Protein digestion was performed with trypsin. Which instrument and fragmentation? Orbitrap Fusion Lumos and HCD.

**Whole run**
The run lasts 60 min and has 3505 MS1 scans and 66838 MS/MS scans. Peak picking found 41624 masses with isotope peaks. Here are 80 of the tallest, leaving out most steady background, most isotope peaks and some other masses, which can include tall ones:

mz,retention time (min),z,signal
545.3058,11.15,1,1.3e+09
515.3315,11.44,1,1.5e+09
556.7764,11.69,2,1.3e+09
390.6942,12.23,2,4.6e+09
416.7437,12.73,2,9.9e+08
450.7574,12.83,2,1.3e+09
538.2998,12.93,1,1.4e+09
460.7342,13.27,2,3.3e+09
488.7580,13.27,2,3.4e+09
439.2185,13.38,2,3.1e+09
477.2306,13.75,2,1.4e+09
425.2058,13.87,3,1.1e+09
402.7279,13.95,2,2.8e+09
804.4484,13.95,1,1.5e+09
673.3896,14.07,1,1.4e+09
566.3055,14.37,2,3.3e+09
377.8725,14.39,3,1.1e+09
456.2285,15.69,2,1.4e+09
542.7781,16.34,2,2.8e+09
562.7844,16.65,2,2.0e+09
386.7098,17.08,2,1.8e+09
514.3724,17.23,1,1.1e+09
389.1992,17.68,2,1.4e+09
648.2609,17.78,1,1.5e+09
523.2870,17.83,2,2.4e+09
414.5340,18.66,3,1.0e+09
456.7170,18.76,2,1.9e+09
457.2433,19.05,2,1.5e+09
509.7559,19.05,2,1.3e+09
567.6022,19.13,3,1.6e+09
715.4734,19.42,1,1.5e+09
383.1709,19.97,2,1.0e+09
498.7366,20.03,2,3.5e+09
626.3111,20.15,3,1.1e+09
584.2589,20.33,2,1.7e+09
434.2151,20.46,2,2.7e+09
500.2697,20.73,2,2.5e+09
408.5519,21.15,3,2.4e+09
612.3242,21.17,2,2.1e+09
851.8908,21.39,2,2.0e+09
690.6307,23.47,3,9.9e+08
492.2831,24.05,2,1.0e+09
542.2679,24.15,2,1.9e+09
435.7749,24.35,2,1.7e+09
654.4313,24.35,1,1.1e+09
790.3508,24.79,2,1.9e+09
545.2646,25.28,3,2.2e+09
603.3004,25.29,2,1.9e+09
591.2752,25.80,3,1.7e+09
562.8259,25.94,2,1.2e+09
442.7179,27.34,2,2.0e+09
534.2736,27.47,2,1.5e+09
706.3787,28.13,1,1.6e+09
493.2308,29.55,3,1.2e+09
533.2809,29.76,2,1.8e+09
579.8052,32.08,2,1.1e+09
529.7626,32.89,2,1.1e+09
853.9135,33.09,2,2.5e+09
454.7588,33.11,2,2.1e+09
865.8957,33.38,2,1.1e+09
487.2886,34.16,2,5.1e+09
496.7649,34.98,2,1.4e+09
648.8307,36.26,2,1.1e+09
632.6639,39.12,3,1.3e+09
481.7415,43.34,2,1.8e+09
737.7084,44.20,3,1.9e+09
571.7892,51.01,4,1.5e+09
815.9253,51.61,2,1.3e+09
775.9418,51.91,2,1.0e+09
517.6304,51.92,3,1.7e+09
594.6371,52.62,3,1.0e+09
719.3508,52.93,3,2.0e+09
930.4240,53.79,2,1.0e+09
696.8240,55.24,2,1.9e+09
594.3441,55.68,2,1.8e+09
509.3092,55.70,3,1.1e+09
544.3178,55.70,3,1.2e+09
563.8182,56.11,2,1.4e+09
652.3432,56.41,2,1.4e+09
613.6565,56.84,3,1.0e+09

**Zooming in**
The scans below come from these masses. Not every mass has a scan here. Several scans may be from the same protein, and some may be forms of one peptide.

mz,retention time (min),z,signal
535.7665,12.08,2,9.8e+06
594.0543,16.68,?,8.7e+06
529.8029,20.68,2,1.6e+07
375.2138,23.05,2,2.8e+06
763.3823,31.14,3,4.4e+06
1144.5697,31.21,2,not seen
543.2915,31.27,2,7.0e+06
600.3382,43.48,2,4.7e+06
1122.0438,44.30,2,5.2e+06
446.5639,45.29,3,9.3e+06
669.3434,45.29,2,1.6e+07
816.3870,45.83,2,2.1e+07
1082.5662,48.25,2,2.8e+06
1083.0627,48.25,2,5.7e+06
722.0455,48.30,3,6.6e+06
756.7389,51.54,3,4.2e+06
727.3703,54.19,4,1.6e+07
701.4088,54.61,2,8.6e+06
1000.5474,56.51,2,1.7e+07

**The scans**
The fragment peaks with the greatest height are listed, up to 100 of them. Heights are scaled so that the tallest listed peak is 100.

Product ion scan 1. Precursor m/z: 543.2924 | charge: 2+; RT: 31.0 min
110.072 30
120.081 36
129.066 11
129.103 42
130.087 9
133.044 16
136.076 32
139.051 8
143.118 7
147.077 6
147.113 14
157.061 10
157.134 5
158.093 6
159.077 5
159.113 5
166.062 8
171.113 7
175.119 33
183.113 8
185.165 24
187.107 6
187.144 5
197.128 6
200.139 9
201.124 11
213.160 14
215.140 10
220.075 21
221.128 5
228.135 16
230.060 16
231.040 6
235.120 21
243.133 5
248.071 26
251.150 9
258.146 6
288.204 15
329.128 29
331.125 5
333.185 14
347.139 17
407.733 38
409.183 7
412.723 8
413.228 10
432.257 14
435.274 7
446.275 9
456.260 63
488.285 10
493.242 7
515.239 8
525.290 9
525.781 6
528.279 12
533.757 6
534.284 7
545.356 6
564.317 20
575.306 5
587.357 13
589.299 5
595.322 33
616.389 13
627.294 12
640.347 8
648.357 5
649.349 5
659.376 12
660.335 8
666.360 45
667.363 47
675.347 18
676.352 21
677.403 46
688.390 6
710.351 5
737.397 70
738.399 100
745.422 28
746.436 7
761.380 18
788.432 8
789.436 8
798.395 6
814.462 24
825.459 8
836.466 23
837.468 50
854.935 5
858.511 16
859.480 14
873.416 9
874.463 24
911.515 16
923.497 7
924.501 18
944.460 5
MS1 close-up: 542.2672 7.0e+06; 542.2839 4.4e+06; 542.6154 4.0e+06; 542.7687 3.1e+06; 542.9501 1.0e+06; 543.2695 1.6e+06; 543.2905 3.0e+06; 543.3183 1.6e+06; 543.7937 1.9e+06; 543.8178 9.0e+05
Interpreted peaks: 175.12 -> y(1) +R | 435.27 -> y(3) +LF | 564.32 -> y(4) +E | 677.40 -> y(5) +L | 814.46 -> y(6) +H | 407.73 -> y(6)(2+) | 911.52 -> y(7) +P | 456.26 -> y(7)(2+) | 409.18 -> b(4) | 158.09 -> y(1)-NH3 | 157.06 -> b(2)-H2O | 147.08 -> a(2) | 534.28 -> precursor-H2O(2+) | 110.07 -> immonium H | 120.08 -> immonium F
Rank 1: SSPHLELFR (99%)
Probable co-eluting peptide: C[+57.0215]SVAAYVSAR (2+, m/z 542.26): 248.07 -> b(2) | 347.14 -> b(3) | 432.26 -> y(4) | 595.32 -> y(5) | 666.36 -> y(6) | 737.40 -> y(7) | 836.47 -> y(8) | 923.50 -> y(9)

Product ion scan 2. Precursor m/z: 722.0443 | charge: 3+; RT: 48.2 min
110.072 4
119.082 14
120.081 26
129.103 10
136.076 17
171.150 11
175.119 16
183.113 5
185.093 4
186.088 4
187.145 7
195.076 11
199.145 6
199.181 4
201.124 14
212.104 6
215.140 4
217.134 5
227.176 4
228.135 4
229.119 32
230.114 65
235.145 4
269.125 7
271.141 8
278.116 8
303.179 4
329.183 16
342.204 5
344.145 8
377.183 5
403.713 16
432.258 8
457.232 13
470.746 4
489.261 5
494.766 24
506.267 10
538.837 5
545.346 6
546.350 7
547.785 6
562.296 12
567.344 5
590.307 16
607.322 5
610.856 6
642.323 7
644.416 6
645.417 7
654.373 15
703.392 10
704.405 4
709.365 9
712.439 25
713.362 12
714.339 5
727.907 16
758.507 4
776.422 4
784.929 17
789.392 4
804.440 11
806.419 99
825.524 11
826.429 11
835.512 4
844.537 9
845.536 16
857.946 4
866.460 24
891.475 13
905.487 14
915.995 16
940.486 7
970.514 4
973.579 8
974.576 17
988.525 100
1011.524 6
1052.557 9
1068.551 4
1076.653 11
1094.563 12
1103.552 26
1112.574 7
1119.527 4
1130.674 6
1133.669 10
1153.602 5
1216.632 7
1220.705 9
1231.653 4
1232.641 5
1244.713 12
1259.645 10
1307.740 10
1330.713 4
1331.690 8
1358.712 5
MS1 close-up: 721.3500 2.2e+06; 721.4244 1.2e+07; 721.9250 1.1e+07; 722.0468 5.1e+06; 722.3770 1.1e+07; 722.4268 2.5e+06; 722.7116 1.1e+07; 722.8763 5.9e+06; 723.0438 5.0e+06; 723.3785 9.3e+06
Interpreted peaks: 175.12 -> y(1) +R | 562.30 -> y(5) | 709.37 -> y(6) +F | 806.42 -> y(7) +P | 403.71 -> y(7)(2+) | 905.49 -> y(8) +V | 1052.56 -> y(9) +F | 1153.60 -> y(10) +T | 642.32 -> b(5) | 713.36 -> b(6) +A | 940.49 -> b(8) +LN | 470.75 -> b(8)(2+) | 1011.52 -> b(9) +A | 506.27 -> b(9)(2+) | 1112.57 -> b(10) +T | 1259.65 -> b(11) +F | 1358.71 -> b(12) +V | 789.39 -> y(7)-NH3 | 269.13 -> b(2)-NH3 | 1094.56 -> b(10)-H2O | 547.79 -> b(10)-H2O(2+) | 1231.65 -> a(11) | 1330.71 -> a(12) | 120.08 -> immonium F
Rank 1: ERDLQALNATFVPFSAQTR (99%)
Probable co-eluting peptide: LDIDPSTITWQR (2+, m/z 722.88): 229.12 -> b(2) | 303.18 -> y(2) | 342.20 -> b(3) | 457.23 -> b(4) | 489.26 -> y(3) | 590.31 -> y(4) | 703.39 -> y(5) | 804.44 -> y(6) | 891.48 -> y(7) | 988.53 -> y(8) | 1103.55 -> y(9) | 1216.63 -> y(10)

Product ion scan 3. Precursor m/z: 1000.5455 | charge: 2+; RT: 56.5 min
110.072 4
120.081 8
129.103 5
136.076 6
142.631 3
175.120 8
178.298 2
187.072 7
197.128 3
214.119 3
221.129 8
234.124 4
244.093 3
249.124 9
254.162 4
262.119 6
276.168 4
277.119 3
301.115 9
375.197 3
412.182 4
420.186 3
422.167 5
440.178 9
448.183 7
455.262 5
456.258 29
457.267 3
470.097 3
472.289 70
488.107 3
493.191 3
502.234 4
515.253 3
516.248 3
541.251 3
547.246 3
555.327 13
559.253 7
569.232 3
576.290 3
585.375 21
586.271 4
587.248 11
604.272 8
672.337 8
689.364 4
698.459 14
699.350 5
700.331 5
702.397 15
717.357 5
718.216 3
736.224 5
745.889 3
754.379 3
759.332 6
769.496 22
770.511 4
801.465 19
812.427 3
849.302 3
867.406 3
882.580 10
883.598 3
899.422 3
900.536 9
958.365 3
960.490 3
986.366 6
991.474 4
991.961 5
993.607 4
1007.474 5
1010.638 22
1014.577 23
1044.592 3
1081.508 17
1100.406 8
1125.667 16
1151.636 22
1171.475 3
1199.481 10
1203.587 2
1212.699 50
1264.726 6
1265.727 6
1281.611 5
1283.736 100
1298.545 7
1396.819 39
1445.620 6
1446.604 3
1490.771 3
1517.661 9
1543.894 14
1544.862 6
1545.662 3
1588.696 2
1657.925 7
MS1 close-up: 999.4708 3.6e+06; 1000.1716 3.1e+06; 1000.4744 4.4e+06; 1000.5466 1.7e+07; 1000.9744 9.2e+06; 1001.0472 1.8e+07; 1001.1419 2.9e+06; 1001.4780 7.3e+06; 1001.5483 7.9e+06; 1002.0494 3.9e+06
Interpreted peaks: 175.12 -> y(1) +R | 276.17 -> y(2) +T | 472.29 -> y(4) +PV | 585.38 -> y(5) +L | 698.46 -> y(6) +L | 769.50 -> y(7) +A | 882.58 -> y(8) +L | 1010.64 -> y(9) +Q | 1125.67 -> y(10) +D | 1212.70 -> y(11) +S | 1283.74 -> y(12) +A | 1396.82 -> y(13) +L | 1543.89 -> y(14) +F | 1657.93 -> y(15) +N | 214.12 -> b(3) +GVG | 604.27 -> b(6) +ENF | 717.36 -> b(7) +L | 455.26 -> y(4)-NH3 | 993.61 -> y(9)-NH3 | 1265.73 -> y(12)-H2O | 440.18 -> b(5)-NH3 | 587.25 -> b(6)-NH3 | 699.35 -> b(7)-H2O | 700.33 -> b(7)-NH3 | 129.10 -> a(2) | 689.36 -> a(7) | 187.07 -> GE internal | 197.13 -> PV internal | 234.12 -> NF-CO internal | 244.09 -> EN internal | 262.12 -> NF internal | 301.12 -> GEN internal | 448.18 -> GENF internal | 120.08 -> immonium F
Rank 1: GVGENFLASDQLALLPVTR (99%)

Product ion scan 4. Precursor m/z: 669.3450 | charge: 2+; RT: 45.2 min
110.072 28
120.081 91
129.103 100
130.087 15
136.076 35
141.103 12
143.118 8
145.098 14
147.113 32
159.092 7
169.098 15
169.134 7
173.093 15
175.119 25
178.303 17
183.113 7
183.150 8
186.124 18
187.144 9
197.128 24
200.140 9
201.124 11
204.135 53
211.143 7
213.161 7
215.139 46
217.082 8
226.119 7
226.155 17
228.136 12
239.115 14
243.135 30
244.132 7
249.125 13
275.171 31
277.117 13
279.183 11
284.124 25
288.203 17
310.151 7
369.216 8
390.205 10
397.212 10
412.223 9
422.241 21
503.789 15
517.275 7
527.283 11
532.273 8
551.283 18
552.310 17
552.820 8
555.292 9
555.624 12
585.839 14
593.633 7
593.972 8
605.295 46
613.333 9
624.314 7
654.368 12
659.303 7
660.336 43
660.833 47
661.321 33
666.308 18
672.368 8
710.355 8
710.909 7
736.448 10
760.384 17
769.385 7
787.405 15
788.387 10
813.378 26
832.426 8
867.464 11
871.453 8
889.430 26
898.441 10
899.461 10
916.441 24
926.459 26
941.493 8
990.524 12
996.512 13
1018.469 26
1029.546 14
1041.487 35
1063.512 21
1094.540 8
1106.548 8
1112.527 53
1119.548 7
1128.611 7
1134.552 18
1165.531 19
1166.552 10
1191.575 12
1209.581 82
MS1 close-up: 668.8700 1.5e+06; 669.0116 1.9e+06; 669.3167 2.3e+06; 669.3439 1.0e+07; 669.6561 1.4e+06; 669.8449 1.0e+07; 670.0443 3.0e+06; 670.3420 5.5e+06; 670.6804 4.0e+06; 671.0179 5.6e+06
Interpreted peaks: 147.11 -> y(1) +K | 204.14 -> y(2) +G | 275.17 -> y(3) +A | 422.24 -> y(4) +F | 551.28 -> y(5) +E | 666.31 -> y(6) +D | 813.38 -> y(7) +F | 926.46 -> y(8) +L | 1041.49 -> y(9) +D | 1112.53 -> y(10) +A | 1209.58 -> y(11) +P | 605.30 -> y(11)(2+) | 226.16 -> b(2) +KP | 412.22 -> b(4) +AD | 672.37 -> b(6) +LF | 787.41 -> b(7) +D | 916.44 -> b(8) +E | 1063.51 -> b(9) +F | 1134.55 -> b(10) +A | 1191.58 -> b(11) +G | 129.10 -> y(1)-H2O | 130.09 -> y(1)-NH3 | 186.12 -> y(2)-H2O | 279.18 -> b(3)-H2O | 654.37 -> b(6)-H2O | 769.39 -> b(7)-H2O | 898.44 -> b(8)-H2O | 1106.55 -> a(10) | 660.34 -> precursor-H2O(2+) | 660.83 -> precursor-NH3(2+) | 141.10 -> PA-CO internal | 169.10 -> PA internal | 249.13 -> EF-CO internal | 277.12 -> EF internal | 284.12 -> PAD internal | 397.21 -> PADL internal | 659.30 -> PADLFD internal | 120.08 -> immonium F
Rank 1: KPADLFDEFAGK (99%)

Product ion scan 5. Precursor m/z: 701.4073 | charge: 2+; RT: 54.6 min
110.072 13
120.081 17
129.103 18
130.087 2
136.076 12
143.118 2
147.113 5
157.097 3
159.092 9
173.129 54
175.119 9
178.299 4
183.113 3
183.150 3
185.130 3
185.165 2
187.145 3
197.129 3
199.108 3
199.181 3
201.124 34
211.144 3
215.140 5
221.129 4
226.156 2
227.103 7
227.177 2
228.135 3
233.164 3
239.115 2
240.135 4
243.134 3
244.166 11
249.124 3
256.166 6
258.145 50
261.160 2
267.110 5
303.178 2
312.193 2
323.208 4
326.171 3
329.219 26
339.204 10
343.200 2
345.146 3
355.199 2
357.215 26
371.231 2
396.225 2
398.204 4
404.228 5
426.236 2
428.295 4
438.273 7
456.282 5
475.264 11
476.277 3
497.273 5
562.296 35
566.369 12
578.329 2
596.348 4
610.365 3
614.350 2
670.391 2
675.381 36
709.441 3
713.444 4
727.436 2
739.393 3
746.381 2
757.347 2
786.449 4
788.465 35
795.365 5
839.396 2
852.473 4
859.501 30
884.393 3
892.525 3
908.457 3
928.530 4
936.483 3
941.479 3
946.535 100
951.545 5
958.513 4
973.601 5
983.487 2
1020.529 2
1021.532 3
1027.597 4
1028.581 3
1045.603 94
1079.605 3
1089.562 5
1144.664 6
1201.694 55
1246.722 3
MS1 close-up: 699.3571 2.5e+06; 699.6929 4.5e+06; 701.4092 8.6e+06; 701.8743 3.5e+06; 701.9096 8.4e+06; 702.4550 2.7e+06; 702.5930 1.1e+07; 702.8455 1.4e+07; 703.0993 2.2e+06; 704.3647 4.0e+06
Interpreted peaks: 175.12 -> y(1) +R | 303.18 -> y(2) +Q | 404.23 -> y(3) +T | 475.26 -> y(4) +A | 562.30 -> y(5) +S | 675.38 -> y(6) +L | 788.47 -> y(7) +L | 859.50 -> y(8) +A | 946.54 -> y(9) +S | 1045.60 -> y(10) +V | 1144.66 -> y(11) +V | 1201.69 -> y(12) +G | 201.12 -> b(2) +TV | 258.15 -> b(3) +G | 357.22 -> b(4) +V | 456.28 -> b(5) +V | 614.35 -> b(7) +SA | 727.44 -> b(8) +L | 928.53 -> y(9)-H2O | 1027.60 -> y(10)-H2O | 1028.58 -> y(10)-NH3 | 183.11 -> b(2)-H2O | 240.14 -> b(3)-H2O | 339.20 -> b(4)-H2O | 438.27 -> b(5)-H2O | 596.35 -> b(7)-H2O | 173.13 -> a(2) | 329.22 -> a(4) | 129.10 -> VG-CO internal | 157.10 -> VG internal | 185.13 -> AL internal | 199.18 -> LL-CO internal | 227.18 -> LL internal | 256.17 -> VGV internal | 343.20 -> GVVS internal | 371.23 -> VSAL internal
Rank 1: TVGVVSALLSATQR (99%)

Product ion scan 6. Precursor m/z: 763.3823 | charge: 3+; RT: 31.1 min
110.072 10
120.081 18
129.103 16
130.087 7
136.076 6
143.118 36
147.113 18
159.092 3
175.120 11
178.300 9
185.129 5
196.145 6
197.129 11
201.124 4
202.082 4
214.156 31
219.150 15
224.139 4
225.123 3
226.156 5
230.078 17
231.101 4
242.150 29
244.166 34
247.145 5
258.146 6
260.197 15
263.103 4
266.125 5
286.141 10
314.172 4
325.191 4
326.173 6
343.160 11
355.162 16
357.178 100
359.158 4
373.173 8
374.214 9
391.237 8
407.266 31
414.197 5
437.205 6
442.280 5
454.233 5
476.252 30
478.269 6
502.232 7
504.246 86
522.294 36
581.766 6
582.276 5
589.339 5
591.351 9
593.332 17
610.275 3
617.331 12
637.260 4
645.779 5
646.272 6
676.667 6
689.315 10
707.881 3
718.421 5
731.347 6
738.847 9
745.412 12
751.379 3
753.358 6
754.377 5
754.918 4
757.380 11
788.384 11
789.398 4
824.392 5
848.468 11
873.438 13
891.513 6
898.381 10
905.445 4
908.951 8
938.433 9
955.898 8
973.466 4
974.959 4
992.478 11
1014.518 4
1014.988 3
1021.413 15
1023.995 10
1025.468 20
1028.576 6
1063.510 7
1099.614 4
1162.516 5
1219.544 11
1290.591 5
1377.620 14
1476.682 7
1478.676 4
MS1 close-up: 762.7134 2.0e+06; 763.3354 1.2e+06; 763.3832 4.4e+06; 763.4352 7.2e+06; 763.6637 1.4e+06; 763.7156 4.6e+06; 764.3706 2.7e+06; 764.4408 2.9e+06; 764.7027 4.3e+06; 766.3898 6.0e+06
Interpreted peaks: 175.12 -> y(1) +R | 374.21 -> y(3) +QA | 753.36 -> y(6) +TYD | 824.39 -> y(7) +A | 938.43 -> y(8) +N | 1025.47 -> y(9) +S | 1162.52 -> y(10) +H | 581.77 -> y(10)(2+) | 1219.54 -> y(11) +G | 610.28 -> y(11)(2+) | 1290.59 -> y(12) +A | 1377.62 -> y(13) +S | 689.32 -> y(13)(2+) | 1476.68 -> y(14) +V | 738.85 -> y(14)(2+) | 788.38 -> y(15)(2+) +V | 873.44 -> y(17)(2+) +GI | 908.95 -> y(18)(2+) +A | 973.47 -> y(19)(2+) +E | 1024.00 -> y(20)(2+) +T | 242.15 -> b(2) +QL | 1014.99 -> y(20)-H2O(2+) | 224.14 -> b(2)-H2O | 225.12 -> b(2)-NH3 | 325.19 -> b(3)-H2O | 326.17 -> b(3)-NH3 | 454.23 -> b(4)-H2O | 214.16 -> a(2) | 757.38 -> precursor-H2O(3+) | 258.15 -> VSA internal | 266.13 -> AGH internal | 359.16 -> TEAG internal | 110.07 -> immonium H | 136.08 -> immonium Y
Rank 1: QLTEAGIVVSAGHSNATYDQAR (99%)

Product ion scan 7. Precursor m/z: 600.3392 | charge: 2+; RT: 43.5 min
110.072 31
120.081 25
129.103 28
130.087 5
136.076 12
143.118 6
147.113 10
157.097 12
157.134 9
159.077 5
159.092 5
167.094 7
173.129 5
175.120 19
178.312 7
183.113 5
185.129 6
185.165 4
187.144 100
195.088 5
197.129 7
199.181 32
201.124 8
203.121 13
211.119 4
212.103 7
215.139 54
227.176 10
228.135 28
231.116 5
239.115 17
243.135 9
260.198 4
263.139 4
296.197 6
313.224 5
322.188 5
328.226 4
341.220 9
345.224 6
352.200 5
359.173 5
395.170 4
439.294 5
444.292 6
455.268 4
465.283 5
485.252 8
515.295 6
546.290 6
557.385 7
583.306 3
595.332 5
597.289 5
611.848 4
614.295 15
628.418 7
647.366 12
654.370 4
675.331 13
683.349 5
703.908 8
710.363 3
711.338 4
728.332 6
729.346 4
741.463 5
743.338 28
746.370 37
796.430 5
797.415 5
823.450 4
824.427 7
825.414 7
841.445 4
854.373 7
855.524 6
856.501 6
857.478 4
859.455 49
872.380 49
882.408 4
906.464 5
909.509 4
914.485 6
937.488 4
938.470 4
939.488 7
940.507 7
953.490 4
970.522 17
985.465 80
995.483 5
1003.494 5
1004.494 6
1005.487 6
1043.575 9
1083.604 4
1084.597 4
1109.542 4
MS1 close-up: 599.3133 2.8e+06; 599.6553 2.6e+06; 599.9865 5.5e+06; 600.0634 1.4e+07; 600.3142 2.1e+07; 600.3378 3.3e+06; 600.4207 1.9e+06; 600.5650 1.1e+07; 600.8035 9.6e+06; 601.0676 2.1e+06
Interpreted peaks: 175.12 -> y(1) +R | 546.29 -> y(4) +EIE | 675.33 -> y(5) +E | 746.37 -> y(6) +A | 859.46 -> y(7) +L | 1043.58 -> y(9) +AI | 157.10 -> b(2) +GV | 228.14 -> b(3) +A | 341.22 -> b(4) +I | 729.35 -> y(6)-NH3 | 841.45 -> y(7)-H2O | 129.10 -> a(2) | 313.22 -> a(4)
Rank 1: GVAILAEEIER (99%)

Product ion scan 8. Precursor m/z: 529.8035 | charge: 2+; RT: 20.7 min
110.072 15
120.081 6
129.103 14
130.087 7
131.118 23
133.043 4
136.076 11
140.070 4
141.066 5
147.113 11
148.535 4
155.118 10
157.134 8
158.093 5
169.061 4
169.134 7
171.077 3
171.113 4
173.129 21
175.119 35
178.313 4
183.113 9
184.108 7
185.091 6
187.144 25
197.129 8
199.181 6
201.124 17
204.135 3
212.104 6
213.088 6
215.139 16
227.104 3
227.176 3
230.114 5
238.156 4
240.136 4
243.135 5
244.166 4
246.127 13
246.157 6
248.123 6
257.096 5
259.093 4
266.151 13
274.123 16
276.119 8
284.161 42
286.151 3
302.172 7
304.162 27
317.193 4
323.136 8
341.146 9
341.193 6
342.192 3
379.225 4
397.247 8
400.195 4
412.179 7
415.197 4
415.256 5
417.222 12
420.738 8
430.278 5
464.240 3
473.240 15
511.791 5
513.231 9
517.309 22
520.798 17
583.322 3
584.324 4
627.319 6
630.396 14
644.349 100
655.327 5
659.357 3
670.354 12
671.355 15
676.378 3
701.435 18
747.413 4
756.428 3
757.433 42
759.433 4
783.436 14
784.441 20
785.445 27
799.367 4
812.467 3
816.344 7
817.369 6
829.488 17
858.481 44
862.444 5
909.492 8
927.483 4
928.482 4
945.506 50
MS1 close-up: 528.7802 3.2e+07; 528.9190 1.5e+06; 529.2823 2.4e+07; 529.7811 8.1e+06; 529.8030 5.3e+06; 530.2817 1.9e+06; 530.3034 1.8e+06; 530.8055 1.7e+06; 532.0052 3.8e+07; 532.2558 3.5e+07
Interpreted peaks: 175.12 -> y(1) +R | 417.22 -> y(3) +NQ | 644.35 -> y(5) +LN | 757.43 -> y(6) +L | 379.23 -> y(6)(2+) | 858.48 -> y(7) +T | 945.51 -> y(8) +S | 201.12 -> b(2) +LS | 302.17 -> b(3) +T | 415.26 -> b(4) +L | 756.43 -> b(7) +LNN | 158.09 -> y(1)-NH3 | 286.15 -> y(2)-NH3 | 400.20 -> y(3)-NH3 | 627.32 -> y(5)-NH3 | 420.74 -> y(7)-H2O(2+) | 928.48 -> y(8)-NH3 | 183.11 -> b(2)-H2O | 284.16 -> b(3)-H2O | 397.25 -> b(4)-H2O | 173.13 -> a(2) | 520.80 -> precursor-H2O(2+) | 187.14 -> TL-CO internal | 197.13 -> TL-H2O internal | 199.18 -> LL-CO internal | 215.14 -> TL internal | 227.18 -> LL internal
Rank 1: LSTLLNNQR (99%)

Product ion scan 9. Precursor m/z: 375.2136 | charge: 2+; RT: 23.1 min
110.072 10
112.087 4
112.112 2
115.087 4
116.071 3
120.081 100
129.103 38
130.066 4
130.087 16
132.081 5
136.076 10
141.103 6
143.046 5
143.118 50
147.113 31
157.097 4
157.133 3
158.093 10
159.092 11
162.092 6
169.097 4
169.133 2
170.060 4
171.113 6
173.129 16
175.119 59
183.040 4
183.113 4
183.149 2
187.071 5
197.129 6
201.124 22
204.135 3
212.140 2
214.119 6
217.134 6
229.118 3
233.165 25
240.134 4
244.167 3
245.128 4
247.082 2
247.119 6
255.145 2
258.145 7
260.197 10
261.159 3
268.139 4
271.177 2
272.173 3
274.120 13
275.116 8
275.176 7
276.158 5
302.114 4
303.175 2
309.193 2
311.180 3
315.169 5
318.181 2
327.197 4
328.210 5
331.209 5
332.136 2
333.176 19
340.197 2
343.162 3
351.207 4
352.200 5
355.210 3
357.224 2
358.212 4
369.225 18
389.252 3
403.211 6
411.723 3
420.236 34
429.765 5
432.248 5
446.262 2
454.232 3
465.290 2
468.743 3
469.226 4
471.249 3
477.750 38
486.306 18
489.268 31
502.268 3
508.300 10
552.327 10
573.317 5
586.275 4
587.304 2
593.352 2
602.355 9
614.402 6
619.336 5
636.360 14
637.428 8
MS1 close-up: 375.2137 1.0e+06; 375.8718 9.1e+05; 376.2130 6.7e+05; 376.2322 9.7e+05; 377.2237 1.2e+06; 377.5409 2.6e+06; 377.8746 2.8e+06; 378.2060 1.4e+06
Interpreted peaks: 147.11 -> y(1) +K | 276.16 -> y(2) +E | 333.18 -> y(3) +G | 432.25 -> y(4) +V | 489.27 -> y(5) +G | 602.36 -> y(6) +L | 261.16 -> b(2) +FL | 318.18 -> b(3) +G | 129.10 -> y(1)-H2O | 130.09 -> y(1)-NH3 | 258.15 -> y(2)-H2O | 315.17 -> y(3)-H2O | 471.25 -> y(5)-H2O | 233.17 -> a(2) | 214.12 -> GVG internal | 343.16 -> GVGE internal | 120.08 -> immonium F
Rank 1: FLGVGEK (99%)

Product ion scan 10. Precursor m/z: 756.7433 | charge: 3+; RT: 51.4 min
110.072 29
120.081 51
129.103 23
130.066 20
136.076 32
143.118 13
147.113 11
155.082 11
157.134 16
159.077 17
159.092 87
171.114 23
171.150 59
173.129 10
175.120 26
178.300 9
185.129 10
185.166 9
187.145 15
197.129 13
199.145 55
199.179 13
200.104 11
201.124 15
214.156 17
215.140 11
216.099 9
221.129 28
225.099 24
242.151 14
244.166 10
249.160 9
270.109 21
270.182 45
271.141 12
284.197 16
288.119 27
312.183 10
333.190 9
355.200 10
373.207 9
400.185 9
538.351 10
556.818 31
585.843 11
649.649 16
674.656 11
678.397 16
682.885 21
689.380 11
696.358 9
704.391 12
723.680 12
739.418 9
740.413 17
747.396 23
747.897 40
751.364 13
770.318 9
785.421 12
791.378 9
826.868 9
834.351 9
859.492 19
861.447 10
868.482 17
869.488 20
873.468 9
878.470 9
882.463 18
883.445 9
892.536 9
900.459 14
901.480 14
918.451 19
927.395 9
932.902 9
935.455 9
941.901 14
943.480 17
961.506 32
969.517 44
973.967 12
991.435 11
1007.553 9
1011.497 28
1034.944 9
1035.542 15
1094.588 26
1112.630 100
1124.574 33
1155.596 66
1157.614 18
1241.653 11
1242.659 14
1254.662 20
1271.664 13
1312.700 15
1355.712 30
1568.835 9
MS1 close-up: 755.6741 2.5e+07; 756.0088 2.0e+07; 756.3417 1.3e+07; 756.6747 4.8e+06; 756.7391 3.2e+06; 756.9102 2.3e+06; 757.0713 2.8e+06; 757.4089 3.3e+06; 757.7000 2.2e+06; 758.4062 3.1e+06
Interpreted peaks: 175.12 -> y(1) +R | 312.18 -> y(2) +H | 538.35 -> y(4) +LL | 740.41 -> y(6) +SD | 868.48 -> y(7) +Q | 969.52 -> y(8) +T | 1155.60 -> y(9) +W | 1254.66 -> y(10) +V | 1355.71 -> y(11) +T | 1568.84 -> y(14) +GGV | 943.48 -> y(17)(2+) +STE | 1035.54 -> y(19)(2+) +AL | 199.15 -> b(2) +VV | 270.18 -> b(3) +A | 747.40 -> y(13)-H2O(2+) | 747.90 -> y(13)-NH3(2+) | 171.15 -> a(2) | 270.11 -> TEG-H2O internal | 284.20 -> VAL internal | 288.12 -> TEG internal | 110.07 -> immonium H | 159.09 -> immonium W
Rank 1: VVALSTEGGVTVWTQSDLLHR (99%)

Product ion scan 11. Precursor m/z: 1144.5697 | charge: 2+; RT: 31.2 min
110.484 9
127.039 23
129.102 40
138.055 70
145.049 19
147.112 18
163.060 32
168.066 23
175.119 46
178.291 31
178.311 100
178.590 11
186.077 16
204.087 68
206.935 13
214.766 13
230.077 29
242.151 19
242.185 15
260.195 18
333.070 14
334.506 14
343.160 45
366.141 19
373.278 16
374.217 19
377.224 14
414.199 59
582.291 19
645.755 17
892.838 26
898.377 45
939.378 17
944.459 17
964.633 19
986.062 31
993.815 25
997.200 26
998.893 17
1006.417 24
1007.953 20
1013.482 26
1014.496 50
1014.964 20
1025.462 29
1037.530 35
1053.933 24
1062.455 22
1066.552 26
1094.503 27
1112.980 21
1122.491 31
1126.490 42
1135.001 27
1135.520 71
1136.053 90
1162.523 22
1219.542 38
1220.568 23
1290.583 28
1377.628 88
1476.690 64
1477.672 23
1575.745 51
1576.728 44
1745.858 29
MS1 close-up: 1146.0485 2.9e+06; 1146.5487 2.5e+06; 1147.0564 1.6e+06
The same neutral mass as scan 6, in a different charge state and at about the same time. Shared peaks include that scan's y(1), y(3), y(9), y(10), y(11), y(12), y(13) and y(14).
Interpreted peaks: 175.12 -> y(1) +R | 374.22 -> y(3) +QA | 1025.46 -> y(9) | 1162.52 -> y(10) +H | 1219.54 -> y(11) +G | 1290.58 -> y(12) +A | 1377.63 -> y(13) +S | 1476.69 -> y(14) +V | 1575.75 -> y(15) +V | 1745.86 -> y(17) +GI | 242.15 -> b(2) +QL | 582.29 -> b(6)-H2O | 1013.48 -> b(20)-NH3(2+) | 1136.05 -> precursor-NH3(2+)
Rank 1: QLTEAGIVVSAGHSNATYDQAR (99%)

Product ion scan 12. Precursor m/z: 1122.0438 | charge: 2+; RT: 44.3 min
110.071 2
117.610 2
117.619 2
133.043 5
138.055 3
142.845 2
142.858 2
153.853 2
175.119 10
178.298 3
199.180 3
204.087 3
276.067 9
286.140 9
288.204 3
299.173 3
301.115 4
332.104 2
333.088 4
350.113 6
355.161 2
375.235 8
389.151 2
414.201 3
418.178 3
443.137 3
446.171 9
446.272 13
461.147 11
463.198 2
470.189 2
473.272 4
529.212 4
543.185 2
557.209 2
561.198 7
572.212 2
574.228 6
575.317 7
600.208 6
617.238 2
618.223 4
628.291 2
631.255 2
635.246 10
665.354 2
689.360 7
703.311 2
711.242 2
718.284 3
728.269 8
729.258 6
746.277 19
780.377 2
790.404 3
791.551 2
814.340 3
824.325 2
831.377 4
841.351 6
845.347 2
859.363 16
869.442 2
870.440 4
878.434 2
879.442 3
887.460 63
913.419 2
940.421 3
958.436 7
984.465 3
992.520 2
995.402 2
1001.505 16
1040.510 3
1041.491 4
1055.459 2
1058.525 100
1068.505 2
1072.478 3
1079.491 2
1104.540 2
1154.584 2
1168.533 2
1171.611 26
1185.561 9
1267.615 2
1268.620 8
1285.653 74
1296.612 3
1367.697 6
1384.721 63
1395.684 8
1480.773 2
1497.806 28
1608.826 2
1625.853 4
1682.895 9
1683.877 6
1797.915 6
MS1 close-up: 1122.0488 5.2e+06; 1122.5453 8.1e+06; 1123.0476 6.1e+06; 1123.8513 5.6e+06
Interpreted peaks: 175.12 -> y(1) +R | 288.20 -> y(2) +I | 375.24 -> y(3) +S | 446.27 -> y(4) +A | 575.32 -> y(5) +E | 689.36 -> y(6) +N | 790.40 -> y(7) +T | 887.46 -> y(8) +P | 1001.51 -> y(9) +N | 1058.53 -> y(10) +G | 1171.61 -> y(11) +I | 1285.65 -> y(12) +N | 1384.72 -> y(13) +V | 1497.81 -> y(14) +I | 1625.85 -> y(15) +Q | 1682.90 -> y(16) +G | 1797.92 -> y(17) +D | 286.14 -> b(3) +DGL | 446.17 -> b(4) +C[+57.0215] | 561.20 -> b(5) +D | 618.22 -> b(6) +G | 746.28 -> b(7) +Q | 859.36 -> b(8) +I | 958.44 -> b(9) +V | 1072.48 -> b(10) +N | 1185.56 -> b(11) +I | 869.44 -> y(8)-H2O | 870.44 -> y(8)-NH3 | 1040.51 -> y(10)-H2O | 1041.49 -> y(10)-NH3 | 1154.58 -> y(11)-NH3 | 1268.62 -> y(12)-NH3 | 1367.70 -> y(13)-NH3 | 1480.77 -> y(14)-NH3 | 1608.83 -> y(15)-NH3 | 543.19 -> b(5)-H2O | 600.21 -> b(6)-H2O | 728.27 -> b(7)-H2O | 729.26 -> b(7)-NH3 | 841.35 -> b(8)-H2O | 940.42 -> b(9)-H2O | 1168.53 -> b(11)-NH3 | 418.18 -> a(4) | 718.28 -> a(7) | 276.07 -> C[+57.0215]D internal | 299.17 -> GQI internal | 301.12 -> DGQ internal | 333.09 -> C[+57.0215]DG internal | 389.15 -> LC[+57.0215]D internal | 414.20 -> DGQI internal | 461.15 -> C[+57.0215]DGQ internal | 133.04 -> immonium C(cam)
Rank 1: DGLC[+57.0215]DGQIVNIGNPTNEASIR (99%)

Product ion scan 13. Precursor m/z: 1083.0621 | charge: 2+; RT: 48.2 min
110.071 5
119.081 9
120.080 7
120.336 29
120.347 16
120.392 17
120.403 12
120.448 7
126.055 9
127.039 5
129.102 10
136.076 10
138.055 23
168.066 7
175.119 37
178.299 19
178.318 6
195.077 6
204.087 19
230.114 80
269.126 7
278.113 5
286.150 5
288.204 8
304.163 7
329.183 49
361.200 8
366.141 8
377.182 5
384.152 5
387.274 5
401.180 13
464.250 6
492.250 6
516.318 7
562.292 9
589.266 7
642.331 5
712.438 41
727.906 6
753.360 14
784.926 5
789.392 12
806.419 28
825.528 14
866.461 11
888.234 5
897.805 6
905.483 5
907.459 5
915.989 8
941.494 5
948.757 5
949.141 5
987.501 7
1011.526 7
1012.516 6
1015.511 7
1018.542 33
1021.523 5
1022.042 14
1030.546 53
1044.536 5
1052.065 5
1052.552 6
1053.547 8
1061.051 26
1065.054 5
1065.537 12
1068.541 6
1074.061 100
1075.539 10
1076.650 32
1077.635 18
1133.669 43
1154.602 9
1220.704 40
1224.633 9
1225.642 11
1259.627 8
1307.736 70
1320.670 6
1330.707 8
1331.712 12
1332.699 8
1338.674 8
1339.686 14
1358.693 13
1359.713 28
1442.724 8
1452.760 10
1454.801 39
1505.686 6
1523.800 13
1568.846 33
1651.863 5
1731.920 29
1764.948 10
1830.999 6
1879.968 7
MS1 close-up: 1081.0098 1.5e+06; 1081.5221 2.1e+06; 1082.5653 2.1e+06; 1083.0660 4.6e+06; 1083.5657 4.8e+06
Interpreted peaks: no ion series assigned
Rank 1: no peptide assigned

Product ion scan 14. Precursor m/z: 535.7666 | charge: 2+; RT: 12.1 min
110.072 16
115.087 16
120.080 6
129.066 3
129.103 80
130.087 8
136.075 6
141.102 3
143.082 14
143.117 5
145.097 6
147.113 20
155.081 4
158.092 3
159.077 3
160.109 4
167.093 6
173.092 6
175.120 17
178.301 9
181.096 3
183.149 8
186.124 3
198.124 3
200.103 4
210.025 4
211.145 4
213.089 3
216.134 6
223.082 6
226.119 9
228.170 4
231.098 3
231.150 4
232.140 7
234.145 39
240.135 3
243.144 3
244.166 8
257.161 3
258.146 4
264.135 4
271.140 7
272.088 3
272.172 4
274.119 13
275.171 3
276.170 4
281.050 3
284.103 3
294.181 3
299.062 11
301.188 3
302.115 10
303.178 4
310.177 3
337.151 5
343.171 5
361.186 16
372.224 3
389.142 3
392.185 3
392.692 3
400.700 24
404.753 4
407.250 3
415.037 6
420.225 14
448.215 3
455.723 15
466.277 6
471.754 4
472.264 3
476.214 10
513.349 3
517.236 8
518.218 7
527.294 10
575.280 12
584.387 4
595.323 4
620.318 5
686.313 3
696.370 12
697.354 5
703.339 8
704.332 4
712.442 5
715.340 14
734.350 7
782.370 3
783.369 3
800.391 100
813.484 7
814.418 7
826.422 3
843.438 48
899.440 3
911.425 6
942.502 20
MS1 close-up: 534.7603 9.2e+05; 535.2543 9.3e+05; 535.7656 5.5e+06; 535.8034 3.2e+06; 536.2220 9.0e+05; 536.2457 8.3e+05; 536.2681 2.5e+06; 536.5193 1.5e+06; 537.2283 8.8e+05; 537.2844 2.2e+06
Interpreted peaks: 175.12 -> y(1) +R | 232.14 -> y(2) +G | 361.19 -> y(3) +E | 476.21 -> y(4) +D | 575.28 -> y(5) +V | 703.34 -> y(6) +Q | 800.39 -> y(7) +P | 400.70 -> y(7)(2+) | 143.08 -> b(2) +AA | 271.14 -> b(3) +Q | 595.32 -> b(6) +PQV | 158.09 -> y(1)-NH3 | 343.17 -> y(3)-H2O | 686.31 -> y(6)-NH3 | 782.37 -> y(7)-H2O | 783.37 -> y(7)-NH3 | 392.19 -> y(7)-NH3(2+) | 911.43 -> y(8)-NH3 | 455.72 -> y(8)-H2O(2+) | 115.09 -> a(2) | 243.14 -> a(3)
Rank 1: AAQPQVDEGR (99%)

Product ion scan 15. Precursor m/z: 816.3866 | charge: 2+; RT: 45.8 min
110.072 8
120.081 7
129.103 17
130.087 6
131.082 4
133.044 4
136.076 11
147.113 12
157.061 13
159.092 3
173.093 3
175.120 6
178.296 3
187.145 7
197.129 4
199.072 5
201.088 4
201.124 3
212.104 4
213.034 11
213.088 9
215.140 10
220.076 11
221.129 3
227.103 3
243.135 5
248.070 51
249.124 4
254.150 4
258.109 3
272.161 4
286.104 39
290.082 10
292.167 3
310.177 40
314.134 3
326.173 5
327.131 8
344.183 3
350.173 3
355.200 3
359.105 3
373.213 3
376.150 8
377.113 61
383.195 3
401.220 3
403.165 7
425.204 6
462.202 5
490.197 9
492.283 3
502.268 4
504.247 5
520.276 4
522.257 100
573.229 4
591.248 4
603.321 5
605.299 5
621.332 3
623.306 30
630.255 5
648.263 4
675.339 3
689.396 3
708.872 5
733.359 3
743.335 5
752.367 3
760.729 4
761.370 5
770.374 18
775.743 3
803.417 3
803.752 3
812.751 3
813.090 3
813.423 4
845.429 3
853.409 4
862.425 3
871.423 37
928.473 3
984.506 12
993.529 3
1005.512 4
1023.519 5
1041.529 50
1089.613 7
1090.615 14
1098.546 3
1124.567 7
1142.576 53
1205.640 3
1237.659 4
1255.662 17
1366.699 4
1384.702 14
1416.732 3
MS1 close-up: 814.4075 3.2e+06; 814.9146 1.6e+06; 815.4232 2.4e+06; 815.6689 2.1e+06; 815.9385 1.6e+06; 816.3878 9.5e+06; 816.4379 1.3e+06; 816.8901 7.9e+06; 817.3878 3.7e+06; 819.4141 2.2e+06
Interpreted peaks: 147.11 -> y(1) +K | 310.18 -> y(2) +Y | 425.20 -> y(3) +D | 522.26 -> y(4) +P | 623.31 -> y(5) +T | 770.37 -> y(6) +F | 871.42 -> y(7) +T | 984.51 -> y(8) +I | 1041.53 -> y(9) +G | 1142.58 -> y(10) +T | 1255.66 -> y(11) +L | 1384.70 -> y(12) +E | 248.07 -> b(2) +SC[+57.0215] | 377.11 -> b(3) +E | 490.20 -> b(4) +L | 591.25 -> b(5) +T | 648.26 -> b(6) +G | 129.10 -> y(1)-H2O | 130.09 -> y(1)-NH3 | 292.17 -> y(2)-H2O | 504.25 -> y(4)-H2O | 605.30 -> y(5)-H2O | 752.37 -> y(6)-H2O | 853.41 -> y(7)-H2O | 1023.52 -> y(9)-H2O | 1124.57 -> y(10)-H2O | 1237.66 -> y(11)-H2O | 1366.70 -> y(12)-H2O | 359.11 -> b(3)-H2O | 630.26 -> b(6)-H2O | 743.34 -> b(7)-H2O | 220.08 -> a(2) | 462.20 -> a(4) | 187.15 -> LT-CO internal | 197.13 -> LT-H2O internal | 213.09 -> PD internal | 215.14 -> LT internal | 221.13 -> TF-CO internal | 243.14 -> EL internal | 249.12 -> TF internal | 254.15 -> LTG-H2O internal | 272.16 -> LTG internal | 290.08 -> C[+57.0215]E internal | 314.13 -> TPD internal | 326.17 -> ELT-H2O internal | 344.18 -> ELT internal | 350.17 -> TFT internal | 376.15 -> PDY internal | 403.17 -> C[+57.0215]EL internal | 120.08 -> immonium F | 133.04 -> immonium C(cam) | 136.08 -> immonium Y
Rank 1: SC[+57.0215]ELTGITFTPDYK (99%)

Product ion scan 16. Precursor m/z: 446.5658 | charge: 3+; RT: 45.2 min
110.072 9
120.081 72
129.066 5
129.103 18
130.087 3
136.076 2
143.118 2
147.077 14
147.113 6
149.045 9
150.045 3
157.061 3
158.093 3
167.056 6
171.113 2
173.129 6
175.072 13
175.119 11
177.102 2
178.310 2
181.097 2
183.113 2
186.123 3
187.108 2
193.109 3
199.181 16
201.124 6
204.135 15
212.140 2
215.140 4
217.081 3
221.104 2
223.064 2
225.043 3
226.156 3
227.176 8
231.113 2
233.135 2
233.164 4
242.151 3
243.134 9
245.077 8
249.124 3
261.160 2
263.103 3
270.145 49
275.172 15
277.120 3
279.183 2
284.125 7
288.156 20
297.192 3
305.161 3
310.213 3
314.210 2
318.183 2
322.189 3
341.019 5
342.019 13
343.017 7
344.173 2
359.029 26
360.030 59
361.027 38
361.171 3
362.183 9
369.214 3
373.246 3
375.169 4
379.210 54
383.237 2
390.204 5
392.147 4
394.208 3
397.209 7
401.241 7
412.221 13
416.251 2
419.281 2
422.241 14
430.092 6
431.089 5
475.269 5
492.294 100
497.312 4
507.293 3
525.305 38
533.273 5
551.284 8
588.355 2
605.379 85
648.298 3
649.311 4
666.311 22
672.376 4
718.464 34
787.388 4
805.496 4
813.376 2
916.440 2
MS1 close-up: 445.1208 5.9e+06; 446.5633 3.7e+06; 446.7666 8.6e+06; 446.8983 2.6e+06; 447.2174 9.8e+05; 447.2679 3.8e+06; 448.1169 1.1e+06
The same neutral mass as scan 4, at another charge and at about the same time. Recurring here: that scan's b(8), y(1), y(2), y(3), y(4), y(5), y(6) and y(7).
Interpreted peaks: 147.11 -> y(1) +K | 204.14 -> y(2) +G | 275.17 -> y(3) +A | 422.24 -> y(4) +F | 551.28 -> y(5) +E | 666.31 -> y(6) +D | 813.38 -> y(7) +F | 226.16 -> b(2) +KP | 297.19 -> b(3) +A | 412.22 -> b(4) +D | 525.31 -> b(5) +L | 672.38 -> b(6) +F | 394.21 -> b(7)(2+) +D | 916.44 -> b(8) +E | 129.10 -> y(1)-H2O | 130.09 -> y(1)-NH3 | 186.12 -> y(2)-H2O | 187.11 -> y(2)-NH3 | 533.27 -> y(5)-H2O | 648.30 -> y(6)-H2O | 279.18 -> b(3)-H2O | 507.29 -> b(5)-H2O | 497.31 -> a(5) | 284.13 -> PAD internal | 392.15 -> FDE internal | 397.21 -> PADL internal | 120.08 -> immonium F
Rank 1: KPADLFDEFAGK (99%)
Probable co-eluting peptide: SSLLLGFR (2+, m/z 446.77): 175.07 -> b(2) | 175.12 -> y(1) | 288.16 -> b(3) | 322.19 -> y(2) | 379.21 -> y(3) | 401.24 -> b(4) | 492.29 -> y(4) | 605.38 -> y(5) | 718.46 -> y(6) | 805.50 -> y(7)

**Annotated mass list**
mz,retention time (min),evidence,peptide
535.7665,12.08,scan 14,AAQPQVDEGR
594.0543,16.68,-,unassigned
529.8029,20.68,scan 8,LSTLLNNQR
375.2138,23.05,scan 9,FLGVGEK
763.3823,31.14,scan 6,QLTEAGIVVSAGHSNATYDQAR
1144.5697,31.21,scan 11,QLTEAGIVVSAGHSNATYDQAR
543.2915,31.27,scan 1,SSPHLELFR
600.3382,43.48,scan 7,GVAILAEEIER
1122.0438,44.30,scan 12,DGLC[+57.0215]DGQIVNIGNPTNEASIR
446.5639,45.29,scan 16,KPADLFDEFAGK
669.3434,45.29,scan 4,KPADLFDEFAGK
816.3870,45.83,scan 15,SC[+57.0215]ELTGITFTPDYK
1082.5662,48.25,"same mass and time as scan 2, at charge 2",ERDLQALNATFVPFSAQTR
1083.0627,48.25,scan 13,unassigned
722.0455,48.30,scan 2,ERDLQALNATFVPFSAQTR
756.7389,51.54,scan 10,VVALSTEGGVTVWTQSDLLHR
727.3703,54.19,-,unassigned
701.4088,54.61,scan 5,TVGVVSALLSATQR
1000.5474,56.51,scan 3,GVGENFLASDQLALLPVTR